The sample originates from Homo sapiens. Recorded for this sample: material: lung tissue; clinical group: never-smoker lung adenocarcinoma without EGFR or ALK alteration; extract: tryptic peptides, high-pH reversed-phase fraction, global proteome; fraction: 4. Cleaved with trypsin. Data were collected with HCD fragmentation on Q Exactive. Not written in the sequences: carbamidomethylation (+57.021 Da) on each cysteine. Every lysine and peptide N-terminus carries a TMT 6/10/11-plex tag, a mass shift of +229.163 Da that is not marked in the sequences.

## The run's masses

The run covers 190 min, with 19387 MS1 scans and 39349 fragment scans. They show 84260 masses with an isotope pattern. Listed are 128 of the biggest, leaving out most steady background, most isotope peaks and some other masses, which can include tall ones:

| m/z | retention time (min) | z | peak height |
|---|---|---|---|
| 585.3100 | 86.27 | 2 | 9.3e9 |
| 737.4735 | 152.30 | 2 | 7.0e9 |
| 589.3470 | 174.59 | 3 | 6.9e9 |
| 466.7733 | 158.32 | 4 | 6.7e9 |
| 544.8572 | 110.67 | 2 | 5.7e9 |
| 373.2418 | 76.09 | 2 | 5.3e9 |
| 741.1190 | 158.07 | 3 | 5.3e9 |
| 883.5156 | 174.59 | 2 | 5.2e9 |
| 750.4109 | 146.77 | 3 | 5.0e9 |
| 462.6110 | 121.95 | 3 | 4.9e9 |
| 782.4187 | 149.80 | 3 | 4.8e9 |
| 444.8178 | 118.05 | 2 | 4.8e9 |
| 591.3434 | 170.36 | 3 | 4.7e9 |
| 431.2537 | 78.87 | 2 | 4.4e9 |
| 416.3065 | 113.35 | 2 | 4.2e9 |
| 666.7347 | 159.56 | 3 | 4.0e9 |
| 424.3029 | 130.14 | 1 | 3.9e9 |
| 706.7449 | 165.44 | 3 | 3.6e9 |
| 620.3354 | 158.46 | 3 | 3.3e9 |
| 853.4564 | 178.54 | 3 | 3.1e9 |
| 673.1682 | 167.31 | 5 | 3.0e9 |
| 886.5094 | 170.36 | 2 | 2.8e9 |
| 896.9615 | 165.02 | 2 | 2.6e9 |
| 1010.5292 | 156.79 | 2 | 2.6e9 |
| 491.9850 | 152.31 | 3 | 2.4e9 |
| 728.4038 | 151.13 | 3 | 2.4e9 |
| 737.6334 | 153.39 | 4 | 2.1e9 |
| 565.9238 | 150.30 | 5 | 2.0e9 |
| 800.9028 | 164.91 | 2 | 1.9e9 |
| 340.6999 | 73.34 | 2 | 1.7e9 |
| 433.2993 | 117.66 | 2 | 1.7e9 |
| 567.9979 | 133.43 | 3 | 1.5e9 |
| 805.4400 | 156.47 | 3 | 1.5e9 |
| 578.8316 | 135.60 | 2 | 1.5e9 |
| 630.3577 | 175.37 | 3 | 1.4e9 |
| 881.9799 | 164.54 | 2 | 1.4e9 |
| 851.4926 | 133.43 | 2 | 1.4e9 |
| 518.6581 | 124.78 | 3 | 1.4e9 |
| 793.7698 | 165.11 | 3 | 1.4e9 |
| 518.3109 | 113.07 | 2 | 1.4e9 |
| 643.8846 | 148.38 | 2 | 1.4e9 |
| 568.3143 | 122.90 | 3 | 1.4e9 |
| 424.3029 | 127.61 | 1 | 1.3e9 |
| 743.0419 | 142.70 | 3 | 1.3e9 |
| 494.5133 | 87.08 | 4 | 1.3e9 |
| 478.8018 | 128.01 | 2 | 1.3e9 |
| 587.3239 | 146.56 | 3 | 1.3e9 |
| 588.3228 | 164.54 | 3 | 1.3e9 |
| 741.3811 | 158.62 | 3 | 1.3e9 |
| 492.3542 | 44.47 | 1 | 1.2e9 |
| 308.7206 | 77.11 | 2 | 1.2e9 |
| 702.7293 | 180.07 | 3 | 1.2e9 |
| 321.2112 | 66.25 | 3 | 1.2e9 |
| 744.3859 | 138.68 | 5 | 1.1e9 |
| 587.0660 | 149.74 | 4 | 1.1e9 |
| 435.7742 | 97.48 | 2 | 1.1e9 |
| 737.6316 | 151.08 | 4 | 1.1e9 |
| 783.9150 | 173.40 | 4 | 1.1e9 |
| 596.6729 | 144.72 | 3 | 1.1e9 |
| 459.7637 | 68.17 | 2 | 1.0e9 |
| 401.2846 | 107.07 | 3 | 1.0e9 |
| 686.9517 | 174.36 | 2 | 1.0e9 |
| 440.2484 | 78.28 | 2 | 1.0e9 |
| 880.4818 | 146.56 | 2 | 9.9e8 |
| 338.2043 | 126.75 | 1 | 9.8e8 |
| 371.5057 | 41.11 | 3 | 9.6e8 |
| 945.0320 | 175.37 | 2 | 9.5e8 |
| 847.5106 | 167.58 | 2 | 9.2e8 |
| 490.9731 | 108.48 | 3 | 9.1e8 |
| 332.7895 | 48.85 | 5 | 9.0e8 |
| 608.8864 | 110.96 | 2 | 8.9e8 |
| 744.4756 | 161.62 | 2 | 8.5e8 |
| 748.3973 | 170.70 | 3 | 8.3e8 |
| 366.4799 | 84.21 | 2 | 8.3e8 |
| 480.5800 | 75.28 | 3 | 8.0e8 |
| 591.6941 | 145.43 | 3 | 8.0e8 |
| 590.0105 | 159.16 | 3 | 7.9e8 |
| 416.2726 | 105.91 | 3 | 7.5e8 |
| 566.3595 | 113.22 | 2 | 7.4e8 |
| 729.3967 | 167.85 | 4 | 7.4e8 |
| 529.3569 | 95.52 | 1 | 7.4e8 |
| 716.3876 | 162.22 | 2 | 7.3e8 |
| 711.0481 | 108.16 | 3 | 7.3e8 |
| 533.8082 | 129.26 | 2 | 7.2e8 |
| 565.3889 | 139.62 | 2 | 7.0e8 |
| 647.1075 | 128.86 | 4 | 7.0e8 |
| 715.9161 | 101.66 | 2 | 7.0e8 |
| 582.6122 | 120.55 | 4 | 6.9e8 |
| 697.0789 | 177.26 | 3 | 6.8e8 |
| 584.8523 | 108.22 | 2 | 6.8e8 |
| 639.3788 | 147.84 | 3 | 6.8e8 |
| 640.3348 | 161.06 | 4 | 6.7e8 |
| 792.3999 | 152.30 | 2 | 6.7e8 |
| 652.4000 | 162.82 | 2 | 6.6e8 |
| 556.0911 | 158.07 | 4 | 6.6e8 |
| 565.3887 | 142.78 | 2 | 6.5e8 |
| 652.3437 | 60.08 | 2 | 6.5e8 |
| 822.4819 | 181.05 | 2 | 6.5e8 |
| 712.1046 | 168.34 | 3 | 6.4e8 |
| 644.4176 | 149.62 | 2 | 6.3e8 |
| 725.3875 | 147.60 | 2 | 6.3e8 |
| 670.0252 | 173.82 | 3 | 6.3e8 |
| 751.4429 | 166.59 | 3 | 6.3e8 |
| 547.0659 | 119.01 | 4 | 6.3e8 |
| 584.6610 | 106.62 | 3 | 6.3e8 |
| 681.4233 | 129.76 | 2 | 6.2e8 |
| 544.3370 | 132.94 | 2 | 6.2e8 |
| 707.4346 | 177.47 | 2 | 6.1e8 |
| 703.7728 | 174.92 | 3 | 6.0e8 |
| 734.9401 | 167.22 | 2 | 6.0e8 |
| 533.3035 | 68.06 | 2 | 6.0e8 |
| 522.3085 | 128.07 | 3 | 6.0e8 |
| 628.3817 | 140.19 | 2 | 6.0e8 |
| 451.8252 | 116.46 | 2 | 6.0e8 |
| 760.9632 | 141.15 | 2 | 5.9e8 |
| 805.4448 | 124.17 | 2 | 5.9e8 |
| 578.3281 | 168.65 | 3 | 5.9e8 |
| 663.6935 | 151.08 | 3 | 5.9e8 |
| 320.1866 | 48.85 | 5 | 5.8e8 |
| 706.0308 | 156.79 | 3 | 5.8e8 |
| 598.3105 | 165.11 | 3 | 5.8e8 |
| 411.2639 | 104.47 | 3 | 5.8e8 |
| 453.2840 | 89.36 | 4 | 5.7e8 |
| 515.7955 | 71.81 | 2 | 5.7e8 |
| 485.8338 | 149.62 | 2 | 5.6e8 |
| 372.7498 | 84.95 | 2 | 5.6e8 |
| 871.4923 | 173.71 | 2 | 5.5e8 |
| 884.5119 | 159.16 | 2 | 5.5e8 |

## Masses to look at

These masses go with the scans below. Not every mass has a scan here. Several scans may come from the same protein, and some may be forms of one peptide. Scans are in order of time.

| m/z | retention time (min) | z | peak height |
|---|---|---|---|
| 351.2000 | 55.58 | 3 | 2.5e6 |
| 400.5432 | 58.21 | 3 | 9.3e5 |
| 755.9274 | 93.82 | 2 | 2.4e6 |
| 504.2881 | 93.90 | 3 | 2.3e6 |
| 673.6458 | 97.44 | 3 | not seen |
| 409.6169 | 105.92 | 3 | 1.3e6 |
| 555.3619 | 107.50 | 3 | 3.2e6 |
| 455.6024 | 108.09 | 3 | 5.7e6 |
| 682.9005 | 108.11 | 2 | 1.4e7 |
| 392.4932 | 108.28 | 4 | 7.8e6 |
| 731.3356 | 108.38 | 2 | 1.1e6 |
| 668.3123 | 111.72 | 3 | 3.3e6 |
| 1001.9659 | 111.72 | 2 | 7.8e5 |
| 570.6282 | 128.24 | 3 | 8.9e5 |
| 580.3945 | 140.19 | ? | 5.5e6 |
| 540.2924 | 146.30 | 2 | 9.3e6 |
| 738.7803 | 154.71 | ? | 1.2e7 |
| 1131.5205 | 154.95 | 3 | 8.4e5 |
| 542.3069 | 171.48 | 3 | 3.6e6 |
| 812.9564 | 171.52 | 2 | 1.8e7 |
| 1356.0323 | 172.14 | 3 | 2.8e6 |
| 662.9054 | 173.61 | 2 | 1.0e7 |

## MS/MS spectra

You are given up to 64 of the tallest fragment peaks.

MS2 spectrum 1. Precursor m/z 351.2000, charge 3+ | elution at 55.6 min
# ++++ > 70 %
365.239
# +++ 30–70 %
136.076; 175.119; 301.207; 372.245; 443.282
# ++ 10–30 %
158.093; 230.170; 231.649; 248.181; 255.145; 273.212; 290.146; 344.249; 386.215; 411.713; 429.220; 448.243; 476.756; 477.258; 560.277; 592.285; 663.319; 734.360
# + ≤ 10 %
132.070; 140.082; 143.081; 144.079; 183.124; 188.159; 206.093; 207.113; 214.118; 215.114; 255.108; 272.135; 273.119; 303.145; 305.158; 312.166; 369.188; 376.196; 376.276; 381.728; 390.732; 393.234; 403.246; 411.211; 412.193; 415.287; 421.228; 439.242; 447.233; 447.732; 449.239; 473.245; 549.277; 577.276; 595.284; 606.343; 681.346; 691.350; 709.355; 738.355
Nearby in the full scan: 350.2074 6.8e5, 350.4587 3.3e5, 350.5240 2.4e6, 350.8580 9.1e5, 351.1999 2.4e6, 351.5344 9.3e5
Fragment ions:
175.119 y1 +R
290.146 y2 +D
305.158 y4++ +YR
376.196 y6++ +AA
301.207 b1 +A
372.245 b2 +A
443.282 b3 +A
606.343 b4 +Y
381.728 b5++ +R
439.242 b6++ +D
158.093 y1-NH3
272.135 y2-H2O
273.119 y2-NH3
429.220 y3-NH3
215.114 y3-NH3++
592.285 y4-NH3
663.319 y5-NH3
734.360 y6-NH3
273.212 a1
344.249 a2
415.287 a3
143.081 internal-AA
136.076 imm. Y
230.170 intact tag
Hits:
  AAAYRDR - high, 99%

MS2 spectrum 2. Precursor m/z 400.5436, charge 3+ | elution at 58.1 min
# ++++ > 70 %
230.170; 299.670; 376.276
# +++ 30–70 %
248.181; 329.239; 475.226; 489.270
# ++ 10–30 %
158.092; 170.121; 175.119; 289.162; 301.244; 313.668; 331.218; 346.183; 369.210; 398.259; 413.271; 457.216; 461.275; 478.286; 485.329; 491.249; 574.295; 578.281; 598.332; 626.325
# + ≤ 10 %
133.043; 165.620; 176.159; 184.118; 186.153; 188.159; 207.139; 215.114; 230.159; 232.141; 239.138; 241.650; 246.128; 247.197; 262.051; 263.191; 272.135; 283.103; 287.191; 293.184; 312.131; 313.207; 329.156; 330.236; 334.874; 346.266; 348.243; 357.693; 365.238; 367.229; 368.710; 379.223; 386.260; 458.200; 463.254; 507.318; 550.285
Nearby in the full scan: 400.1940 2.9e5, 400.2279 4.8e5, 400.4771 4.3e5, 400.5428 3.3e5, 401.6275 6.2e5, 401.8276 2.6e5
Fragment ions:
175.119 y1 +R
232.141 y2 +G
346.183 y3 +N
475.226 y4 +E
574.295 y5 +V
329.239 b1 +V
489.270 b2 +C
626.325 b3 +H
313.668 b3++
158.092 y1-NH3
215.114 y2-NH3
329.156 y3-NH3
457.216 y4-H2O
458.200 y4-NH3
301.244 a1
461.275 a2
598.332 a3
133.043 imm. C(cam)
230.170 intact tag
Hits:
  VCHVENGR - high, 99%

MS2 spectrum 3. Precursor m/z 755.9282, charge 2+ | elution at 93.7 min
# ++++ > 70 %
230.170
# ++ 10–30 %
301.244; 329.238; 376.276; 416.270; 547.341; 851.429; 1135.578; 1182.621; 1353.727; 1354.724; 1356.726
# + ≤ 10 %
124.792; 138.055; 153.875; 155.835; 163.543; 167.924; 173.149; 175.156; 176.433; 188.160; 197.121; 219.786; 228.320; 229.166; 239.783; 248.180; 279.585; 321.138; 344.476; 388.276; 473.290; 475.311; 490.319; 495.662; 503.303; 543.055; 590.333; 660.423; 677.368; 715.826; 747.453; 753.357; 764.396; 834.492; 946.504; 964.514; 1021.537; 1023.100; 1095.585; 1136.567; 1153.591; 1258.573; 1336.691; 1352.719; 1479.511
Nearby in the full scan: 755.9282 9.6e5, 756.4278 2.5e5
Fragment ions:
376.276 y1 +K
490.319 y2 +N
547.341 y3 +G
660.423 y4 +L
747.453 y5 +S
834.492 y6 +S
1095.585 y9 +SSS
1182.621 y10 +S
329.238 b1 +V
416.270 b2 +S
503.303 b3 +S
590.333 b4 +S
677.368 b5 +S
764.396 b6 +S
851.429 b7 +S
964.514 b8 +L
1021.537 b9 +G
1135.578 b10 +N
473.290 y2-NH3
946.504 b8-H2O
301.244 a1
388.276 a2
475.311 a3
230.170 intact tag
Hits:
  VSSSSSSLGNK - high, 99%

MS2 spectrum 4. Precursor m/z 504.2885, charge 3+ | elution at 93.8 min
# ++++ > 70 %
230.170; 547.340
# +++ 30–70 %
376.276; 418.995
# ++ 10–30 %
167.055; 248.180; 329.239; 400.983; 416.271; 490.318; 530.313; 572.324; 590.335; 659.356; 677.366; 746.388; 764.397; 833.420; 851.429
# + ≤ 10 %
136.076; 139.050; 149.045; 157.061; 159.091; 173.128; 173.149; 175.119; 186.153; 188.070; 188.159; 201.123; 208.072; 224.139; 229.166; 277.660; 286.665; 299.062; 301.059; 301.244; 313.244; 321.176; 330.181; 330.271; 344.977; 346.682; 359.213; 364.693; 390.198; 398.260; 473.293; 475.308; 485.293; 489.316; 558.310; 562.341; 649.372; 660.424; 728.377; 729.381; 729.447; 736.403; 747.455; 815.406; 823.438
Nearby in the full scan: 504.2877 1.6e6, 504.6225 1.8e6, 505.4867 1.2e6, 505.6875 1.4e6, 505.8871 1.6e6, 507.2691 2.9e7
Same neutral mass as scan 3, at another charge and at about the same time. Shared peaks include that scan's b5, b6, b7, y1, y2, y3, y4 and y5.
Fragment ions:
376.276 y1 +K
490.318 y2 +N
547.340 y3 +G
660.424 y4 +L
747.455 y5 +S
329.239 b1 +V
416.271 b2 +S
590.335 b4 +SS
677.366 b5 +S
764.397 b6 +S
851.429 b7 +S
473.293 y2-NH3
530.313 y3-NH3
729.447 y5-H2O
398.260 b2-H2O
485.293 b3-H2O
572.324 b4-H2O
659.356 b5-H2O
746.388 b6-H2O
833.420 b7-H2O
301.244 a1
475.308 a3
562.341 a4
649.372 a5
736.403 a6
823.438 a7
173.128 internal-SL-CO
201.123 internal-SL
230.170 intact tag
Hits:
  VSSSSSSLGNK - high, 99%

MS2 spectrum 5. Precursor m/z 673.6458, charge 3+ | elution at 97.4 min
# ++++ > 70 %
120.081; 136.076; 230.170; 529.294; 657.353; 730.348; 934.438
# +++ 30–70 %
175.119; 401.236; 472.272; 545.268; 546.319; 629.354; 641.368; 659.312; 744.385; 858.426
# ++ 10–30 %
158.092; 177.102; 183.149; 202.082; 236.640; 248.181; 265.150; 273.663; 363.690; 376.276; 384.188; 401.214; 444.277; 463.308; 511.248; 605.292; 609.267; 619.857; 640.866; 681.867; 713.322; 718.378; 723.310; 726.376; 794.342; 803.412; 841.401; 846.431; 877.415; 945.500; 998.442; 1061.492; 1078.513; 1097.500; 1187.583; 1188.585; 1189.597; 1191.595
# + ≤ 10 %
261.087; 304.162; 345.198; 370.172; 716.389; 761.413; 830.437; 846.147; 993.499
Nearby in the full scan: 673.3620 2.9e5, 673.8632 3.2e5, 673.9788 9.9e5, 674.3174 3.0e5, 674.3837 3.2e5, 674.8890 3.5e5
Fragment ions:
175.119 y1 +R
304.162 y2 +E
609.267 y5 +SAM(ox)
723.310 y6 +N
794.342 y7 +A
998.442 y9 +GF
401.236 b2 +GN
472.272 b3 +A
529.294 b4 +G
657.353 b5 +Q
744.385 b6 +S
858.426 b7 +N
1078.513 b9 +YG
158.092 y1-NH3
545.268 y5-CH4SO
659.312 y6-CH4SO
730.348 y7-CH4SO
877.415 y8-CH4SO
934.438 y9-CH4SO
1097.500 y10-CH4SO
726.376 b6-H2O
841.401 b7-NH3
1061.492 b9-NH3
444.277 a3
629.354 a5
716.389 a6
830.437 a7
202.082 internal-SN
120.081 imm. F
136.076 imm. Y
230.170 intact tag
Hits:
  GNAGQSNYGFANSAM(ox)ER - high, 99%

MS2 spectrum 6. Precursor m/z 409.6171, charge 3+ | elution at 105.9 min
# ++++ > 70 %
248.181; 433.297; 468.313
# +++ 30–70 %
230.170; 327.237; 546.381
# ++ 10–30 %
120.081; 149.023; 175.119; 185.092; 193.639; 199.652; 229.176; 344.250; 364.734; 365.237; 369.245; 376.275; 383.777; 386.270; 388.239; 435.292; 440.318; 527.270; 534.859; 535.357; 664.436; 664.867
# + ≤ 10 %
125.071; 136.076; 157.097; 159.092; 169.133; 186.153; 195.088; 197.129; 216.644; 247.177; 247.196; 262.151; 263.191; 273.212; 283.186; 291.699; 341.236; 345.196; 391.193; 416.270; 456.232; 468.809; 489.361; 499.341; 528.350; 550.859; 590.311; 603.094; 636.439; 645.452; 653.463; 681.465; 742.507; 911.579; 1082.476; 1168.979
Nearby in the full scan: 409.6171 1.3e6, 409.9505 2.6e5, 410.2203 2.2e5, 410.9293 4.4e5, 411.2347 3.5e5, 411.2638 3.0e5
Fragment ions:
376.275 y1 +K
433.297 y2 +G
546.381 y3 +L
645.452 y4 +V
742.507 y5 +P
386.270 b1 +R
193.639 b1++
291.699 b3++ +VP
681.465 b4 +V
341.236 b4++
416.270 y2-NH3
468.313 b2-NH3
283.186 b3-NH3++
664.436 b4-NH3
653.463 a4
230.170 intact tag
Hits:
  RVPVLGK - high, 99%

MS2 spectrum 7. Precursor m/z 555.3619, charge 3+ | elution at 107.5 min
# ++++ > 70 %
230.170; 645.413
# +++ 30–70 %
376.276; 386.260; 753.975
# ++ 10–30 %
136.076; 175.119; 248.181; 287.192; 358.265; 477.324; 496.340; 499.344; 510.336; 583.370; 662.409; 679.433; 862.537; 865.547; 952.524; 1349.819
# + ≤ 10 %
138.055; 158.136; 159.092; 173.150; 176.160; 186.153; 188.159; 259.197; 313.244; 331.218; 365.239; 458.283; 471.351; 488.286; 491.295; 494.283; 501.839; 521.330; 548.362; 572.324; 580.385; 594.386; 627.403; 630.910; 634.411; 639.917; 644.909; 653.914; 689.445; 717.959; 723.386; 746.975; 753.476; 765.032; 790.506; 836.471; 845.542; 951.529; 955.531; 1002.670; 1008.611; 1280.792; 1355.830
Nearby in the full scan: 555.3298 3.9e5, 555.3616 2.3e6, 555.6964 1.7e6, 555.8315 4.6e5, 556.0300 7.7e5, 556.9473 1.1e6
Fragment ions:
376.276 y1 +K
477.324 y2 +T
548.362 y3 +A
645.413 y4 +P
1002.670 y5 +K
501.839 y5++
583.370 y6++ +Y
639.917 y7++ +I
689.445 y8++ +V
287.192 b1 +G
386.260 b2 +V
499.344 b3 +I
662.409 b4 +Y
510.336 b5++ +K
594.386 b7++ +PA
644.909 b8++ +T
627.403 y4-H2O
630.910 y7-H2O++
259.197 a1
358.265 a2
471.351 a3
634.411 a4
521.330 internal-YK
136.076 imm. Y
230.170 intact tag
Hits:
  GVIYKPATK - high, 99%

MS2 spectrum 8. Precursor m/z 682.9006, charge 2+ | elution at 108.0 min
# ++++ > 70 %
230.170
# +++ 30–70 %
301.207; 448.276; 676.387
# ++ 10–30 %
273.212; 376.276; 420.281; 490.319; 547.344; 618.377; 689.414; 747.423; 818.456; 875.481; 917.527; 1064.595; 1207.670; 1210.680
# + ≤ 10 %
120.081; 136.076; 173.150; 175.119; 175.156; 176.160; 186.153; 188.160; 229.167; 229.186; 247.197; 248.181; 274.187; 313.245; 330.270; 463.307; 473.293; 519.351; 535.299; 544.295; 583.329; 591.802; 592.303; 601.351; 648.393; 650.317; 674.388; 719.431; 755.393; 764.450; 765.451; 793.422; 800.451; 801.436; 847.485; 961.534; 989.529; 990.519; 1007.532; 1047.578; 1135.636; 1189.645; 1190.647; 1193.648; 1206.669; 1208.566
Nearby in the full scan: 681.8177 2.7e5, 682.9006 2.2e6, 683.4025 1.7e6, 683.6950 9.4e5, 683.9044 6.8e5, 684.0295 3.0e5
Fragment ions:
376.276 y1 +K
490.319 y2 +N
618.377 y3 +Q
689.414 y4 +A
818.456 y5 +E
917.527 y6 +V
1064.595 y7 +F
301.207 b1 +A
448.276 b2 +F
547.344 b3 +V
676.387 b4 +E
747.423 b5 +A
875.481 b6 +Q
989.529 b7 +N
473.293 y2-NH3
601.351 y3-NH3
800.451 y5-H2O
801.436 y5-NH3
273.212 a1
420.281 a2
519.351 a3
648.393 a4
719.431 a5
847.485 a6
961.534 a7
674.388 precursor-NH3++
120.081 imm. F
230.170 intact tag
Hits:
  AFVEAQNK - high, 99%

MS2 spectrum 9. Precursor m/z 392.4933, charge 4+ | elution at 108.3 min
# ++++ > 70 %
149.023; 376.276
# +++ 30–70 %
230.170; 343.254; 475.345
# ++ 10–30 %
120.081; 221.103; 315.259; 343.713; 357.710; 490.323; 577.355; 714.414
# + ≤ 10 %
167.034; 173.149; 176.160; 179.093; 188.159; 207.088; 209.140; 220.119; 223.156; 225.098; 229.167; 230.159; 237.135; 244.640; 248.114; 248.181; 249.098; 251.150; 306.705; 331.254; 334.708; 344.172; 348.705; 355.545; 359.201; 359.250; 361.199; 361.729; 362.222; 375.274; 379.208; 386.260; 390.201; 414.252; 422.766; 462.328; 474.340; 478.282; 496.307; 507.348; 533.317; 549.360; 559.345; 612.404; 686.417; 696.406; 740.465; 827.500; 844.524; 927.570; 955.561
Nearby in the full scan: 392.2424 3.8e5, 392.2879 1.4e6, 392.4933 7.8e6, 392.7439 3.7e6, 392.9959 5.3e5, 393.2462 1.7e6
Fragment ions:
376.276 y1 +K
475.345 y2 +V
612.404 y3 +H
306.705 y3++
740.465 y4 +Q
343.254 b1 +I
490.323 b2 +F
577.355 b3 +S
714.414 b4 +H
357.710 b4++
827.500 b5 +L
414.252 b5++
955.561 b6 +Q
478.282 b6++
359.250 y1-NH3
362.222 y4-NH3++
559.345 b3-H2O
696.406 b4-H2O
348.705 b4-H2O++
315.259 a1
462.328 a2
549.360 a3
686.417 a4
207.088 internal-SH-H2O
209.140 internal-HV-CO
223.156 internal-HL-CO
225.098 internal-SH
237.135 internal-HV
251.150 internal-HL
379.208 internal-HLQ
120.081 imm. F
230.170 intact tag
Hits:
  IFSHLQHVK - high, 99%

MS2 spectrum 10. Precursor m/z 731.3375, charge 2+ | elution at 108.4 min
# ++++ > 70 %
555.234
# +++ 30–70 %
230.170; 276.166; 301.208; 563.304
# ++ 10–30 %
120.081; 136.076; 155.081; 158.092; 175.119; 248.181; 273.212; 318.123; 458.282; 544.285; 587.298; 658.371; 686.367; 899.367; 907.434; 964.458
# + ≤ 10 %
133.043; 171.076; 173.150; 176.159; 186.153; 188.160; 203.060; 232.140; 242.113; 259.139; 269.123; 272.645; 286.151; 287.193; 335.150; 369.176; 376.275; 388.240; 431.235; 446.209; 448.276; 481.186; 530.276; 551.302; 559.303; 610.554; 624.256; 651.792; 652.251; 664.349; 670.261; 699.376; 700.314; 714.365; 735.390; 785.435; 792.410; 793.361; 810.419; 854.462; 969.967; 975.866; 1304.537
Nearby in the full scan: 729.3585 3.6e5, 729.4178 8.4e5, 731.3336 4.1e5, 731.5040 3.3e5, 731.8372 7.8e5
Fragment ions:
175.119 y1 +R
335.150 y2 +C
555.234 y4 +GY
670.261 y5 +N(deam)
899.367 y8 +TAG
301.208 b1 +A
448.276 b2 +F
563.304 b3 +D
664.349 b4 +T
735.390 b5 +A
792.410 b6 +G
907.434 b7 +N(deam)
964.458 b8 +G
158.092 y1-NH3
318.123 y2-NH3
481.186 y3-NH3
273.212 a1
120.081 imm. F
133.043 imm. C(cam)
136.076 imm. Y
230.170 intact tag
Hits:
  AFDTAGN(deam)GYCR - high, 99%

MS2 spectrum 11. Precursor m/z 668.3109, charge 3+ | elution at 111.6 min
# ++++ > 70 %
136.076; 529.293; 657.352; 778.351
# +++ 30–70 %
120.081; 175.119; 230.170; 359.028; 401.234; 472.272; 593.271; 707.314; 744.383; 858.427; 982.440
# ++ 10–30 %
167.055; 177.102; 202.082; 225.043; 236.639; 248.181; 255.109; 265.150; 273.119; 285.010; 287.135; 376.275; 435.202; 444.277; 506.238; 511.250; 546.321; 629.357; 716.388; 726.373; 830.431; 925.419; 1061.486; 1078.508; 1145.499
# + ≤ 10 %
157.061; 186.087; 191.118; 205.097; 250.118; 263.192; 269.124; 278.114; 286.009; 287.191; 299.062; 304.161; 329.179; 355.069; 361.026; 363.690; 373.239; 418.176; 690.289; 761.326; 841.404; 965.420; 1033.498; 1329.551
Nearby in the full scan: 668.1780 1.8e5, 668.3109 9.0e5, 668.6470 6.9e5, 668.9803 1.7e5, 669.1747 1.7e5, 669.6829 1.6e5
Against scan 5, this peptide measures about 16.00 Da lighter. The peaks in common include scan 5's b3, b4, b5, b6, b7, b9, y1 and y2. Shifted by that mass: that scan's y5 to 593.271, y6 to 707.314, y7 to 778.351, y9 to 982.440.
Fragment ions:
175.119 y1 +R
304.161 y2 +E
435.202 y3 +M
506.238 y4 +A
593.271 y5 +S
707.314 y6 +N
778.351 y7 +A
925.419 y8 +F
982.440 y9 +G
1145.499 y10 +Y
287.191 b1 +G
401.234 b2 +N
472.272 b3 +A
529.293 b4 +G
657.352 b5 +Q
744.383 b6 +S
858.427 b7 +N
1078.508 b9 +YG
287.135 y2-NH3
418.176 y3-NH3
690.289 y6-NH3
761.326 y7-NH3
965.420 y9-NH3
1329.551 y12-NH3
726.373 b6-H2O
841.404 b7-NH3
1061.486 b9-NH3
373.239 a2
444.277 a3
629.357 a5
716.388 a6
830.431 a7
177.102 internal-GF-CO
186.087 internal-NA
202.082 internal-SN
205.097 internal-GF
250.118 internal-NY-CO
255.109 internal-GQS-H2O
273.119 internal-GQS
278.114 internal-NY
120.081 imm. F
136.076 imm. Y
230.170 intact tag
Hits:
  GNAGQSNYGFANSAMER - high, 99%

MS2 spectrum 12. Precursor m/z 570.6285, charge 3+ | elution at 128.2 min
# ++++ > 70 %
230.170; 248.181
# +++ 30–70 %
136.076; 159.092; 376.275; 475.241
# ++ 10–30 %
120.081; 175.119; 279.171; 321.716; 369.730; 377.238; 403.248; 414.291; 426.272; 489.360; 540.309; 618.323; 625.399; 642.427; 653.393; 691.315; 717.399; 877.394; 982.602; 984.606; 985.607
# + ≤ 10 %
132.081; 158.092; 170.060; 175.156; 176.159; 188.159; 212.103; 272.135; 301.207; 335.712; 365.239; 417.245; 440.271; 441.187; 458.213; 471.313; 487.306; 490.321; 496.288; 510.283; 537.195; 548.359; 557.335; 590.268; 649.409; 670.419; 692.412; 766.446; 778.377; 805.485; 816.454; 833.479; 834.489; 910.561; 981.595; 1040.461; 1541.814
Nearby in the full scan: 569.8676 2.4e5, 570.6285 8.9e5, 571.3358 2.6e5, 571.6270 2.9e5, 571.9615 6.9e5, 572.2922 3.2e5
Fragment ions:
175.119 y1 +R
475.241 y3 +WN
590.268 y4 +D
691.315 y5 +T
877.394 y6 +W
1040.461 y7 +Y
557.335 b3 +RGN
279.171 b3++
670.419 b4 +L
335.712 b4++
833.479 b5 +Y
417.245 b5++
510.283 b6++ +W
618.323 b8++ +TD
158.092 y1-NH3
272.135 y2-NH3
458.213 y3-NH3
540.309 b3-NH3
653.393 b4-NH3
816.454 b5-NH3
642.427 a4
805.485 a5
136.076 imm. Y
159.092 imm. W
230.170 intact tag
834.489 b5 13C
Hits:
  RGNLYWTDWNR - high, 99%

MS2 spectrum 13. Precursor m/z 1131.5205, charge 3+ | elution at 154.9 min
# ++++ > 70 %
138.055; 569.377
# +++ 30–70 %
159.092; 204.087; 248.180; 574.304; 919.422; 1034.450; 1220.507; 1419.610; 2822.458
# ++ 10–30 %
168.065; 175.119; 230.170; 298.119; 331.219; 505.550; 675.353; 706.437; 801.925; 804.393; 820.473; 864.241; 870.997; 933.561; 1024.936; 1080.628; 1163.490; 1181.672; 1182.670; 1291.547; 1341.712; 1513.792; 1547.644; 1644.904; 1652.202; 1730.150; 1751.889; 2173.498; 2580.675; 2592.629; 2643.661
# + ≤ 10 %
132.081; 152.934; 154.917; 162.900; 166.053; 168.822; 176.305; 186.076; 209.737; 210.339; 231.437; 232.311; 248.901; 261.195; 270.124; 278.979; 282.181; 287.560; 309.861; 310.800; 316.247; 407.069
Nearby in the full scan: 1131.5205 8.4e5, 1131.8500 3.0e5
Fragment ions:
175.119 y1 +R
569.377 y5
706.437 y6 +H
820.473 y7 +N
933.561 y8 +L
1080.628 y9 +F
1181.672 y10 +T
1341.712 y11 +C
1513.792 y13 +TA
331.219 b1 +T
574.304 b3 +QD
675.353 b4 +T
804.393 b5 +E
919.422 b6 +D
1034.450 b7 +D
1163.490 b8 +E
1220.507 b9 +G
1291.547 b10 +A
1419.610 b11 +Q
282.181 internal-PAL
159.092 imm. W
230.170 intact tag
1182.670 y10 13C
Hits:
  TQDTEDDEGAQWNCTACTFLNHPALIR - high, 99%

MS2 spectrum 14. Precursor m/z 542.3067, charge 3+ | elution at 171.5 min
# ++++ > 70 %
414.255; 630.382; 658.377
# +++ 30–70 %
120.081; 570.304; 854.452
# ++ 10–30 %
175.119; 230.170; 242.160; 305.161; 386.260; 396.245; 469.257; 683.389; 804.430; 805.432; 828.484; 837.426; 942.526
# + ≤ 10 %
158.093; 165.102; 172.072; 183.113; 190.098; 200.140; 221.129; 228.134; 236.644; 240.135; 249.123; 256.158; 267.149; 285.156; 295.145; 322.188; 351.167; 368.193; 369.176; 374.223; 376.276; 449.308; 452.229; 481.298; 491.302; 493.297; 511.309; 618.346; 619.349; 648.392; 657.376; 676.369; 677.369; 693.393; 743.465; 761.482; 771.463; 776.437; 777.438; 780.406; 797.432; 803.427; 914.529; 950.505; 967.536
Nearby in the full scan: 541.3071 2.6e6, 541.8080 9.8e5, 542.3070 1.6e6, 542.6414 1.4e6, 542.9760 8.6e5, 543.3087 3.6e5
Fragment ions:
175.119 y1 +R
322.188 y2 +F
469.257 y3 +F
570.304 y4 +T
683.389 y5 +L
797.432 y6 +N
854.452 y7 +G
967.536 y8 +I
414.255 b2 +PS
511.309 b3 +P
658.377 b4 +F
771.463 b5 +I
828.484 b6 +G
942.526 b7 +N
158.093 y1-NH3
305.161 y2-NH3
452.229 y3-NH3
780.406 y6-NH3
837.426 y7-NH3
950.505 y8-NH3
396.245 b2-H2O
493.297 b3-H2O
386.260 a2
630.382 a4
743.465 a5
914.529 a7
172.072 internal-GN
200.140 internal-NL-CO
221.129 internal-TF-CO
228.134 internal-NL
249.123 internal-TF
267.149 internal-FF-CO
285.156 internal-IGN
295.145 internal-FF
120.081 imm. F
230.170 intact tag
Hits:
  PSPFIGNLTFFR - high, 99%

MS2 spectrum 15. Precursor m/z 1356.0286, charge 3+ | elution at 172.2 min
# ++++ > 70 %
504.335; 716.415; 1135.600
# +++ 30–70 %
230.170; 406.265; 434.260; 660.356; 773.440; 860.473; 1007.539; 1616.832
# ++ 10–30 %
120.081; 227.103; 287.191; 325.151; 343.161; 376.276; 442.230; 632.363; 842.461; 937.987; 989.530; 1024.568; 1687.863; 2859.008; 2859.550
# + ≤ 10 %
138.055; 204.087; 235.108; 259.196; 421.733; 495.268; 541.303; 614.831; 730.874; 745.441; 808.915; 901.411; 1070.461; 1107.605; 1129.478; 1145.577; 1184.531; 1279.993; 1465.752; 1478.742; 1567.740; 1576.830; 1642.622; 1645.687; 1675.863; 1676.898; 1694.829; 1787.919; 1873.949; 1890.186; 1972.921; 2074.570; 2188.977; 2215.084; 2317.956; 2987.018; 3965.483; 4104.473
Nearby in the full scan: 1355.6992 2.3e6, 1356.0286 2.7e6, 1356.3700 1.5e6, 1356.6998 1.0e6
Fragment ions:
376.276 y1 +K
504.335 y2 +Q
716.415 y4 +PD
614.831 y9++
1616.832 y12 +PYQ
808.915 y12++
1687.863 y13 +A
1873.949 y15 +SV
1145.577 y18++ +TWE
287.191 b1 +G
434.260 b2 +F
660.356 b4 +PE
773.440 b5 +I
860.473 b6 +S
1007.539 b7 +F
1135.600 b8 +Q
1576.830 b13
842.461 b6-H2O
989.530 b7-H2O
259.196 a1
406.265 a2
632.363 a4
745.441 a5
1107.605 a8
227.103 internal-PE
235.108 internal-SF
343.161 internal-PSSA
442.230 internal-PSSAV
120.081 imm. F
230.170 intact tag
Hits:
  GFPEISFQPSSAVVVTWESVAPYQGPSRDPDQK via the M+2 peak - high, 99%

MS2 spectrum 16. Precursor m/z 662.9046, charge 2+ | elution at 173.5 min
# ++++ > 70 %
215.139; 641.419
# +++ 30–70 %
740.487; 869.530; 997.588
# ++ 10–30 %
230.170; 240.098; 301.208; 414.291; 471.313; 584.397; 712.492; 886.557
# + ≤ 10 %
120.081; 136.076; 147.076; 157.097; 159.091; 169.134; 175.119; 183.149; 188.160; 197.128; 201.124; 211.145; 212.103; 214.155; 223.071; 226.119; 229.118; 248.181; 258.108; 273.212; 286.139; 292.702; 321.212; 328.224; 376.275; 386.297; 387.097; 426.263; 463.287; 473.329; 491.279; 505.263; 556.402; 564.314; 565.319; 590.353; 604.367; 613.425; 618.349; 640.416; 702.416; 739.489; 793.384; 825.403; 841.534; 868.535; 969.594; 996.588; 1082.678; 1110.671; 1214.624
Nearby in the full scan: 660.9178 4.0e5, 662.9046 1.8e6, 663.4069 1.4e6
Fragment ions:
215.139 y2 +PV
328.224 y3 +L
301.208 b1 +A
414.291 b2 +L
471.313 b3 +G
584.397 b4 +L
641.419 b5 +G
740.487 b6 +V
869.530 b7 +E
997.588 b8 +Q
1110.671 b9 +L
197.128 y2-H2O
273.212 a1
386.297 a2
556.402 a4
613.425 a5
712.492 a6
841.534 a7
969.594 a8
1082.678 a9
157.097 internal-GV
183.149 internal-LP-CO
201.124 internal-VE-CO
211.145 internal-LP
229.118 internal-VE
240.098 internal-EQ-H2O
258.108 internal-EQ
286.139 internal-GVE
230.170 intact tag
Hits:
  ALGLGVEQLPV - high, 99%

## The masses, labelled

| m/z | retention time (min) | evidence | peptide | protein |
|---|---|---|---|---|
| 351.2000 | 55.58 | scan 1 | AAAYRDR | FASN |
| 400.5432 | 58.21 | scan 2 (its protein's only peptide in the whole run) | VCHVENGR | MBNL3 (rests on one peptide) |
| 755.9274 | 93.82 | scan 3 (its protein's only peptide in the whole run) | VSSSSSSLGNK | ZC2HC1A (rests on one peptide) |
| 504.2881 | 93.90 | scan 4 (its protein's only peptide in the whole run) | VSSSSSSLGNK | ZC2HC1A (rests on one peptide) |
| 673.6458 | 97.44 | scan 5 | GNAGQSNYGFANSAM(ox)ER | FASN |
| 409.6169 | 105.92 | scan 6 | RVPVLGK | LARS1 |
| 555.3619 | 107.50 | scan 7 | GVIYKPATK | CA12 |
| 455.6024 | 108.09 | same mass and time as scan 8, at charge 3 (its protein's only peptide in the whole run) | AFVEAQNK | PREP (rests on one peptide) |
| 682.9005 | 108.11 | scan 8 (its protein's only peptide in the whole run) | AFVEAQNK | PREP (rests on one peptide) |
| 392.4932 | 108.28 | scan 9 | IFSHLQHVK | CA12 |
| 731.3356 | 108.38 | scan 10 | AFDTAGN(deam)GYCR | FASN |
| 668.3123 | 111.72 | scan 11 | GNAGQSNYGFANSAMER | FASN |
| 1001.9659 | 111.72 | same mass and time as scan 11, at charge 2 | GNAGQSNYGFANSAMER | FASN |
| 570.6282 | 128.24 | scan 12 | RGNLYWTDWNR | NID1 (or a close relative) |
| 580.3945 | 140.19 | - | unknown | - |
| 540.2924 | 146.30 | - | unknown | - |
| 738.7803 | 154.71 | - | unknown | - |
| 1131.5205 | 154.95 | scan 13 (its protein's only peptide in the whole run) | TQDTEDDEGAQWNCTACTFLNHPALIR | TAB2 (rests on one peptide) |
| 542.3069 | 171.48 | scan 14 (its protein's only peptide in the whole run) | PSPFIGNLTFFR | TBXAS1 (rests on one peptide) |
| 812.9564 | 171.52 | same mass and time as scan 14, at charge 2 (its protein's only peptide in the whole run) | PSPFIGNLTFFR | TBXAS1 (rests on one peptide) |
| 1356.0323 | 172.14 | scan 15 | GFPEISFQPSSAVVVTWESVAPYQGPSRDPDQK via the M+2 peak | NID1 |
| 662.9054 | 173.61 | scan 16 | ALGLGVEQLPV | FASN |

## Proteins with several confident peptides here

- Scans 1, 5, 10, 11 and 16: 4 peptides of Fatty acid synthase (FASN, P49327). These scans cover residues 214-224, 902-912, 2027-2043 and 2115-2121 of its 2511 residues.
- Scans 7 and 9: 2 peptides of Carbonic anhydrase 12 (CA12, O43570). These scans cover residues 186-194 and 339-347 of its 354 residues.
- Scans 12 and 15: 2 peptides of Nidogen-1 (NID1, P14543). These scans cover residues 141-173 and 1075-1085 of its 1247 residues. 1 of the peptides could also come from a close relative.